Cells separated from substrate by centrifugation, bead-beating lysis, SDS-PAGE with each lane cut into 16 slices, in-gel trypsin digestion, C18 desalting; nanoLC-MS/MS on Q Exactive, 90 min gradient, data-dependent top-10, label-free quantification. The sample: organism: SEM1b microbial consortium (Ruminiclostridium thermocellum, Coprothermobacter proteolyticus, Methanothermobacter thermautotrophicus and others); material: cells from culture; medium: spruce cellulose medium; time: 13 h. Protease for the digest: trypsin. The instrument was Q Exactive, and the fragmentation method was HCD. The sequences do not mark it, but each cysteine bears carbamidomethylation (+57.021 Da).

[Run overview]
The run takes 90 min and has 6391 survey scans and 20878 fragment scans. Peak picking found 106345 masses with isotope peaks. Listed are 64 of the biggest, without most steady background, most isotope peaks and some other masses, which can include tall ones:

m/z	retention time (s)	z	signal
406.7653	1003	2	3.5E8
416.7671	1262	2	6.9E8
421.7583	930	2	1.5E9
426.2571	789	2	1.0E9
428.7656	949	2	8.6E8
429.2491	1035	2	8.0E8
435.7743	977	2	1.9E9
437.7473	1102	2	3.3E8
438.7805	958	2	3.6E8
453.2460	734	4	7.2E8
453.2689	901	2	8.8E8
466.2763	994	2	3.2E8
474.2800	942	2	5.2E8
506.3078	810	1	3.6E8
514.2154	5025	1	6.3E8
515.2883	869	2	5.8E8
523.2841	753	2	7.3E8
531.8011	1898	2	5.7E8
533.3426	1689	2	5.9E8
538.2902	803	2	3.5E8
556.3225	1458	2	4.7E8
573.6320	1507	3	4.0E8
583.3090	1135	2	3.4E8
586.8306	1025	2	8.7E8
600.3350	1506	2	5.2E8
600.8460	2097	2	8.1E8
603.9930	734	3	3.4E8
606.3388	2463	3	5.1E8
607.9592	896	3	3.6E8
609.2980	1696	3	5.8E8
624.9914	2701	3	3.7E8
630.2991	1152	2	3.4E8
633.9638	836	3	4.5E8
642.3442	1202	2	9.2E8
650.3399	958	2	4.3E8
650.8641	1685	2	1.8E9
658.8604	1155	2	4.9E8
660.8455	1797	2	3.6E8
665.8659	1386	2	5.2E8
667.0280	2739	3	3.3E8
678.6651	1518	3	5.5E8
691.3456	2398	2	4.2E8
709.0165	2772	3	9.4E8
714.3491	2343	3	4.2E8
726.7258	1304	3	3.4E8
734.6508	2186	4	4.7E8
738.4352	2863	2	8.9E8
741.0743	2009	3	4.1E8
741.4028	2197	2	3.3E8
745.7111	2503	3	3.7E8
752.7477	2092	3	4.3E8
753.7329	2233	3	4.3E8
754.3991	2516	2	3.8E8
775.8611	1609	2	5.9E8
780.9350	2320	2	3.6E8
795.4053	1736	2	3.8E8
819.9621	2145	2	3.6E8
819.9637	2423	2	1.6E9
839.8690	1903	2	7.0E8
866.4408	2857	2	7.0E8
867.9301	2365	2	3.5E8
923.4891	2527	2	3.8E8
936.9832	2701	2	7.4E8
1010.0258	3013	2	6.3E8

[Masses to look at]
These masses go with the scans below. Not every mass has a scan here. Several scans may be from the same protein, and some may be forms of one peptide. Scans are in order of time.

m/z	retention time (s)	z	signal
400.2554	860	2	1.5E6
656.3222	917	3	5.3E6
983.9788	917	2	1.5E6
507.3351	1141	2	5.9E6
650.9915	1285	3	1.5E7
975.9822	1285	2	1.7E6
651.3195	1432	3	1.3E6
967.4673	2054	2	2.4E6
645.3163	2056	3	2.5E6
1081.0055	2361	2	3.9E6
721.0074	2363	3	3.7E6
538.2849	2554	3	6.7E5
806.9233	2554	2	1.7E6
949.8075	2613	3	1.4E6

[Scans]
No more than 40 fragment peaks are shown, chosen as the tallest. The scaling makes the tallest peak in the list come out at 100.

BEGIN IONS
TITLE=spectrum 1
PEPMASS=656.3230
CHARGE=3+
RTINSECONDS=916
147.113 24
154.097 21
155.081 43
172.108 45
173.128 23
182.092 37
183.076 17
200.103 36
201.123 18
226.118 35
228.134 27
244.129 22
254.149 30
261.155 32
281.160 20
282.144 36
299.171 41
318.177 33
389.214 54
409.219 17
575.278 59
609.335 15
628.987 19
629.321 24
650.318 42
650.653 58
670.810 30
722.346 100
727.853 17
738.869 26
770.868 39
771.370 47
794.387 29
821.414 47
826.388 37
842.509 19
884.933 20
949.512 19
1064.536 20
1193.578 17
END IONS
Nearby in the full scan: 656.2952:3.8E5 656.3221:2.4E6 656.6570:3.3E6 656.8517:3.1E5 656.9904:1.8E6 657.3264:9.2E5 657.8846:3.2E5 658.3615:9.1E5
Peaks accounted for:
m/z 147.113: y1 +K
m/z 261.155: y2 +N
m/z 318.177: y3 +G
m/z 389.214: y4 +A
m/z 575.278: y6 +GE
m/z 722.346: y7 +F
m/z 821.414: y8 +V
m/z 949.512: y9 +K
m/z 1064.536: y10 +D
m/z 1193.578: y11 +E
m/z 670.810: y12^2+ +M[Oxidation]
m/z 770.868: y14^2+ +SI
m/z 200.103: b2 +QA
m/z 299.171: b3 +V
m/z 244.129: y2-17
m/z 738.869: y14-64^2+
m/z 826.388: y15-17^2+
m/z 182.092: b2-18
m/z 183.076: b2-17
m/z 281.160: b3-18
m/z 282.144: b3-17
m/z 409.219: b4-18
m/z 609.335: b6-18
m/z 172.108: a2
m/z 650.318: p-18^3+
m/z 650.653: p-17^3+
m/z 173.128: internal-SI-28
m/z 201.123: internal-SI
m/z 228.134: internal-VQ
m/z 771.370: y14^2+ isotope
Rank 1: QAVQSIM[Oxidation]EDKVFGEAGNK [confident, 99%]
Source protein: Phosphoribosylamine--glycine ligase (purD, A3DEU8, Acetivibrio thermocellus)

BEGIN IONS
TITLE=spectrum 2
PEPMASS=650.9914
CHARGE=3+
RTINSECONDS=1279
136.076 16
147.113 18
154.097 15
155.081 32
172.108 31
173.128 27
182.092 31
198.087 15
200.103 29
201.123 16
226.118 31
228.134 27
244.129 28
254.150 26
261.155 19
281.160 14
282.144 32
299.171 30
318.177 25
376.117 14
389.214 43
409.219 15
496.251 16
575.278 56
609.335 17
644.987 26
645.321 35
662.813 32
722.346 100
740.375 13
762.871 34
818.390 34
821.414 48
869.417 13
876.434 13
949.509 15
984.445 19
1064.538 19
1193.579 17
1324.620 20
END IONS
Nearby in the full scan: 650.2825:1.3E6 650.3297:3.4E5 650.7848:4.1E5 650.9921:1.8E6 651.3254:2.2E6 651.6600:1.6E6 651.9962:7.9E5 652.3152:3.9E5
Relative to scan 1, this peptide measures about 15.99 Da lighter. Recurring here: scan 1's y3, y4, y6, y7, y8, y9, y10 and y11. Moved by the same mass, divided by the ion's charge: that scan's y12^2+ to 662.813, y14^2+ to 762.871.
Peaks accounted for:
m/z 147.113: y1 +K
m/z 261.155: y2 +N
m/z 318.177: y3 +G
m/z 389.214: y4 +A
m/z 575.278: y6 +GE
m/z 722.346: y7 +F
m/z 821.414: y8 +V
m/z 949.509: y9 +K
m/z 1064.538: y10 +D
m/z 1193.579: y11 +E
m/z 1324.620: y12 +M
m/z 662.813: y12^2+
m/z 762.871: y14^2+ +SI
m/z 876.434: y16^2+ +VQ
m/z 200.103: b2 +QA
m/z 299.171: b3 +V
m/z 244.129: y2-17
m/z 818.390: y15-17^2+
m/z 182.092: b2-18
m/z 281.160: b3-18
m/z 282.144: b3-17
m/z 409.219: b4-18
m/z 496.251: b5-18
m/z 609.335: b6-18
m/z 740.375: b7-18
m/z 869.417: b8-18
m/z 984.445: b9-18
m/z 172.108: a2
m/z 644.987: p-18^3+
m/z 645.321: p-17^3+
m/z 173.128: internal-SI-28
m/z 201.123: internal-SI
m/z 228.134: internal-VQ
m/z 376.117: internal-MED
Rank 1: QAVQSIMEDKVFGEAGNK [confident, 99%]
Source protein: Phosphoribosylamine--glycine ligase (purD, A3DEU8, Acetivibrio thermocellus)

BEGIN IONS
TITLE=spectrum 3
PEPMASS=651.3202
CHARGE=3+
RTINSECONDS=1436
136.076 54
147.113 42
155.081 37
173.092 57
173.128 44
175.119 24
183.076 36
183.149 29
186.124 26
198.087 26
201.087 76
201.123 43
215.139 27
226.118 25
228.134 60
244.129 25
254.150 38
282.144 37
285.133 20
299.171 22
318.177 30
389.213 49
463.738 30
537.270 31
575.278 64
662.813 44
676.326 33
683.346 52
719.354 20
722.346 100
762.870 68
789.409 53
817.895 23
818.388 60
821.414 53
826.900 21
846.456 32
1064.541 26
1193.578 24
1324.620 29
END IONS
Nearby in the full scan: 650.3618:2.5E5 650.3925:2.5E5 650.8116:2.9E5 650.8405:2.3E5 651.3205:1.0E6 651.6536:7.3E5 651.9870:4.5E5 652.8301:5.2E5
Compared with scan 2, the neutral mass is about 0.99 Da heavier. Recurring here: scan 2's y6, y7, y8, y10, y11, y12, y12^2+ and y14^2+. Shifted by that mass: scan 2's b2 to 201.087.
Peaks accounted for:
m/z 147.113: y1 +K
m/z 318.177: y3 +GN
m/z 389.213: y4 +A
m/z 575.278: y6 +GE
m/z 722.346: y7 +F
m/z 821.414: y8 +V
m/z 1064.541: y10 +DK
m/z 1193.578: y11 +E
m/z 1324.620: y12 +M
m/z 662.813: y12^2+
m/z 719.354: y13^2+ +I
m/z 762.870: y14^2+ +S
m/z 826.900: y15^2+ +Q
m/z 201.087: b2 +Q[Deamidated]A
m/z 817.895: b15^2+
m/z 244.129: y2-17
m/z 818.388: y15-17^2+
m/z 183.076: b2-18
m/z 282.144: b3-18
m/z 173.092: a2
m/z 173.128: internal-SI-28
m/z 201.123: internal-SI
m/z 228.134: internal-VQ
m/z 299.171: internal-AVQ
Rank 1: Q[Deamidated]AVQSIMEDKVFGEAGNK [probable, 95%]
Source protein: Phosphoribosylamine--glycine ligase (purD, A3DEU8, Acetivibrio thermocellus)

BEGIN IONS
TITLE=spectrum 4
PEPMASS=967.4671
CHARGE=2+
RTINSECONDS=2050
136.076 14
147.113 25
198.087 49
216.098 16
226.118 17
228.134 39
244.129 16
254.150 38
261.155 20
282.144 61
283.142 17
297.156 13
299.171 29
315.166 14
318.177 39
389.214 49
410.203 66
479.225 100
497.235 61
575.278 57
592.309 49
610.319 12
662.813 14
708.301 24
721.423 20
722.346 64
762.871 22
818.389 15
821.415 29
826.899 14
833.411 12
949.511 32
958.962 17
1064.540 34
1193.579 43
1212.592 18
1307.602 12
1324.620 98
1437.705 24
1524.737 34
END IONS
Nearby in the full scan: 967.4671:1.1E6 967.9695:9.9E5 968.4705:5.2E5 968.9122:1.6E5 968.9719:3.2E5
Relative to scan 2, the neutral mass is about 17.03 Da lighter. Recurring here: scan 2's y7, y8, y9, y10, y11, y12, y12^2+ and y14^2+. Moved by the same mass: scan 2's b3 to 282.144.
Peaks accounted for:
m/z 147.113: y1 +K
m/z 261.155: y2 +N
m/z 318.177: y3 +G
m/z 389.214: y4 +A
m/z 575.278: y6 +GE
m/z 722.346: y7 +F
m/z 821.415: y8 +V
m/z 949.511: y9 +K
m/z 1064.540: y10 +D
m/z 1193.579: y11 +E
m/z 1324.620: y12 +M
m/z 662.813: y12^2+
m/z 1437.705: y13 +I
m/z 1524.737: y14 +S
m/z 762.871: y14^2+
m/z 826.899: y15^2+ +Q
m/z 282.144: b3 +[Gln->pyro-Glu]-QAV
m/z 410.203: b4 +Q
m/z 497.235: b5 +S
m/z 610.319: b6 +I
m/z 1212.592: b11
m/z 244.129: y2-17
m/z 1307.602: y12-17
m/z 818.389: y15-17^2+
m/z 479.225: b5-18
m/z 592.309: b6-18
m/z 254.150: a3
m/z 958.962: p-17^2+
m/z 198.087: internal-QS-18
m/z 216.098: internal-QS
m/z 228.134: internal-VQ
m/z 297.156: internal-VQS-18
m/z 299.171: internal-AVQ
m/z 315.166: internal-VQS
Rank 1: [Gln->pyro-Glu]-QAVQSIMEDKVFGEAGNK [confident, 99%]
Source protein: Phosphoribosylamine--glycine ligase (purD, A3DEU8, Acetivibrio thermocellus)

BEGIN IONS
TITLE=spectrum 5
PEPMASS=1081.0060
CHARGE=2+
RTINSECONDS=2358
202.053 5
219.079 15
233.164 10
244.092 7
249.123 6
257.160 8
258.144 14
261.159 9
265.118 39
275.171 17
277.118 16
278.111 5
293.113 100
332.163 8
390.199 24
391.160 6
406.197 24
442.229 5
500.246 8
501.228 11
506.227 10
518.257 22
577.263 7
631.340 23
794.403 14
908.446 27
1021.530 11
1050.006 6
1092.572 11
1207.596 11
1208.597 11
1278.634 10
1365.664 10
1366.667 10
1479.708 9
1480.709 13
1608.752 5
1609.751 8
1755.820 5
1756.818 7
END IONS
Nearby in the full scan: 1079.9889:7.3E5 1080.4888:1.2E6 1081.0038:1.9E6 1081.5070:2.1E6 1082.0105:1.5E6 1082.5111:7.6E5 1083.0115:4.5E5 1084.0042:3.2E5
Peaks accounted for:
m/z 275.171: y2 +QK
m/z 390.199: y3 +D
m/z 518.257: y4 +Q
m/z 631.340: y5 +L
m/z 794.403: y6 +Y
m/z 908.446: y7 +N
m/z 1021.530: y8 +I
m/z 1092.572: y9 +A
m/z 1207.596: y10 +D
m/z 1278.634: y11 +A
m/z 1365.664: y12 +S
m/z 1479.708: y13 +N
m/z 1608.752: y14 +E
m/z 1755.820: y15 +F
m/z 293.113: b2 +YE
m/z 406.197: b3 +I
m/z 257.160: y2-18
m/z 258.144: y2-17
m/z 500.246: y4-18
m/z 501.228: y4-17
m/z 265.118: a2
m/z 233.164: internal-IF-28
m/z 244.092: internal-EN
m/z 249.123: internal-FE-28
m/z 261.159: internal-IF
m/z 277.118: internal-FE
m/z 278.111: internal-NY
m/z 391.160: internal-FEN
m/z 1208.597: y10 isotope
m/z 1366.667: y12 isotope
m/z 1480.709: y13 isotope
m/z 1609.751: y14 isotope
m/z 1756.818: y15 isotope
Rank 1: YEIFENSADAINYLQDQK [confident, 99%]
Source protein: Phosphoribosylamine--glycine ligase (purD, A3DEU8, Acetivibrio thermocellus)

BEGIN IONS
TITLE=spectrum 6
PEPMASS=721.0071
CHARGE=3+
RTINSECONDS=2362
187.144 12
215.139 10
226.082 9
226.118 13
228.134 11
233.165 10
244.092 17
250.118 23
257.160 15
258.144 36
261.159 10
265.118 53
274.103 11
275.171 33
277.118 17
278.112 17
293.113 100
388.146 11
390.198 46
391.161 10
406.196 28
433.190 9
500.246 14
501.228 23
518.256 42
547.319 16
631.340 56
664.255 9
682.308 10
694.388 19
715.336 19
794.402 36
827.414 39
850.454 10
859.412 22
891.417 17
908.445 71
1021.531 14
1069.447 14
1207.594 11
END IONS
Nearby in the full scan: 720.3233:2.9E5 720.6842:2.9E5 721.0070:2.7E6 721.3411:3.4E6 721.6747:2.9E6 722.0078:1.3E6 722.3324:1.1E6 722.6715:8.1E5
Same neutral mass as scan 5, at another charge and at about the same time. Shared peaks include that scan's y2, y3, y4, y5, y6, y7, y8 and y10.
Peaks accounted for:
m/z 275.171: y2 +QK
m/z 390.198: y3 +D
m/z 518.256: y4 +Q
m/z 631.340: y5 +L
m/z 794.402: y6 +Y
m/z 908.445: y7 +N
m/z 1021.531: y8 +I
m/z 1207.594: y10 +DA
m/z 293.113: b2 +YE
m/z 406.196: b3 +I
m/z 682.308: b5 +FE
m/z 1069.447: b9
m/z 257.160: y2-18
m/z 258.144: y2-17
m/z 500.246: y4-18
m/z 501.228: y4-17
m/z 891.417: y7-17
m/z 265.118: a2
m/z 715.336: p-17^3+
m/z 226.082: internal-EN-18
m/z 228.134: internal-IN
m/z 233.165: internal-IF-28
m/z 244.092: internal-EN
m/z 250.118: internal-NY-28
m/z 261.159: internal-IF
m/z 274.103: internal-SAD
m/z 277.118: internal-FE
m/z 278.112: internal-NY
m/z 388.146: internal-NSAD
m/z 391.161: internal-FEN
Rank 1: YEIFENSADAINYLQDQK [confident, 99%]
Source protein: Phosphoribosylamine--glycine ligase (purD, A3DEU8, Acetivibrio thermocellus)

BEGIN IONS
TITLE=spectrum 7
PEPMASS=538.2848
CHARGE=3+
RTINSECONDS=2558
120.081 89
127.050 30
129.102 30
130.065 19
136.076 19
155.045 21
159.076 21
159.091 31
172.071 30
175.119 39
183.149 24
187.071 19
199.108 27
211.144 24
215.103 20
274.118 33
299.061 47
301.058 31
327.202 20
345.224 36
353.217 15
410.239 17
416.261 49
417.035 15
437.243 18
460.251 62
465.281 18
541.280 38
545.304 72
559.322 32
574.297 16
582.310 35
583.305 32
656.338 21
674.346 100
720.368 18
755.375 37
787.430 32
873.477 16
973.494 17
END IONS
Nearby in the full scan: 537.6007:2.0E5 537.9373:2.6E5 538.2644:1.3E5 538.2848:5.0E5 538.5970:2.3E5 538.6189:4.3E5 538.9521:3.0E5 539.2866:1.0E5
Peaks accounted for:
m/z 175.119: y1 +R
m/z 345.224: y3 +GI
m/z 416.261: y4 +A
m/z 545.304: y5 +E
m/z 674.346: y6 +E
m/z 787.430: y7 +L
m/z 973.494: y9 +DA
m/z 211.144: b2 +PL
m/z 353.217: b4 +AA
m/z 410.239: b5 +G
m/z 541.280: b6 +M
m/z 755.375: b8 +VD
m/z 656.338: y6-18
m/z 183.149: a2
m/z 159.076: internal-DA-28
m/z 187.071: internal-DA
m/z 215.103: internal-VD
Rank 1: PLAAGMVDALEEAGIR [confident, 99%]
Source protein: Phosphoribosylamine--glycine ligase (purD, A3DEU8, Acetivibrio thermocellus)

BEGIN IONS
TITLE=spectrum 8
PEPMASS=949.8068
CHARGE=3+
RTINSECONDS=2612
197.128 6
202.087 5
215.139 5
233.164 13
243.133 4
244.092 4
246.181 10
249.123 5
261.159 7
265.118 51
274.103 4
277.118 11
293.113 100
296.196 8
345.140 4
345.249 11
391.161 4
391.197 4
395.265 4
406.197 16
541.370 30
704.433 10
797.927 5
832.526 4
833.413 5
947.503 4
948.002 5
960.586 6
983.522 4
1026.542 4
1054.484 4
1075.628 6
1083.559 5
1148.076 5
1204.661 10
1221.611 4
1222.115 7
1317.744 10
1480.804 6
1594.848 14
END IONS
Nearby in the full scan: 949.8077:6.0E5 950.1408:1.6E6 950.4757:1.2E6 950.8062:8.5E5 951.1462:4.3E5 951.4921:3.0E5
Compared with scan 6, this peptide measures about 686.40 Da heavier. Recurring here: that scan's b2 and b3. Shifted by that mass: that scan's y4 to 1204.661 (y10 here), y5 to 1317.744 (y11 here), y6 to 1480.804 (y12 here), y7 to 1594.848 (y13 here).
Peaks accounted for:
m/z 246.181: y2 +VK
m/z 345.249: y3 +V
m/z 541.370: y5 +PV
m/z 704.433: y6 +Y
m/z 832.526: y7 +K
m/z 960.586: y8 +Q
m/z 1204.661: y10 +Q[Deamidated]D
m/z 1317.744: y11 +L
m/z 1480.804: y12 +Y
m/z 1594.848: y13 +N
m/z 797.927: y13^2+
m/z 947.503: y16^2+ +DAI
m/z 1026.542: y18^2+ +SA
m/z 1083.559: y19^2+ +N
m/z 1148.076: y20^2+ +E
m/z 1221.611: y21^2+ +F
m/z 293.113: b2 +YE
m/z 406.197: b3 +I
m/z 265.118: a2
m/z 197.128: internal-PV
m/z 215.139: internal-EI-28
m/z 233.164: internal-IF-28
m/z 243.133: internal-EI
m/z 244.092: internal-EN
m/z 249.123: internal-FE-28
m/z 261.159: internal-IF
m/z 274.103: internal-SAD
m/z 277.118: internal-FE
m/z 296.196: internal-PVV
m/z 345.140: internal-SADA
m/z 391.161: internal-FEN
m/z 391.197: internal-INY
m/z 395.265: internal-PVVV
m/z 948.002: y16^2+ isotope
m/z 1222.115: y21^2+ isotope
Rank 1: YEIFENSADAINYLQ[Deamidated]DQKYPVVVK [confident, 98%]
Source protein: Phosphoribosylamine--glycine ligase (purD, A3DEU8, Acetivibrio thermocellus)

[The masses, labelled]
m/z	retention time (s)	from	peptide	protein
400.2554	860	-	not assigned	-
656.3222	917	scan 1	QAVQSIM[Oxidation]EDKVFGEAGNK	purD
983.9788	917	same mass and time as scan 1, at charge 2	QAVQSIM[Oxidation]EDKVFGEAGNK	purD
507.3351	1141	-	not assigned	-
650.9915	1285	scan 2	QAVQSIMEDKVFGEAGNK	purD
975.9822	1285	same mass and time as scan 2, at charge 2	QAVQSIMEDKVFGEAGNK	purD
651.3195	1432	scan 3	Q[Deamidated]AVQSIMEDKVFGEAGNK	purD
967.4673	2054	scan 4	[Gln->pyro-Glu]-QAVQSIMEDKVFGEAGNK	purD
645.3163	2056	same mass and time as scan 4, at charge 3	[Gln->pyro-Glu]-QAVQSIMEDKVFGEAGNK	purD
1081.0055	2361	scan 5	YEIFENSADAINYLQDQK	purD
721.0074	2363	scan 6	YEIFENSADAINYLQDQK	purD
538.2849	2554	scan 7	PLAAGMVDALEEAGIR	purD
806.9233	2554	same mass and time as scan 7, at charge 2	PLAAGMVDALEEAGIR	purD
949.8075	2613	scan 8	YEIFENSADAINYLQ[Deamidated]DQKYPVVVK	purD

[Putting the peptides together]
- Scans 1, 2, 3, 4, 5, 6, 7 and 8: 4 peptides of Phosphoribosylamine--glycine ligase (purD, A3DEU8, Acetivibrio thermocellus). These scans cover residues 73-88, 120-143 and 164-181 of its 419 residues.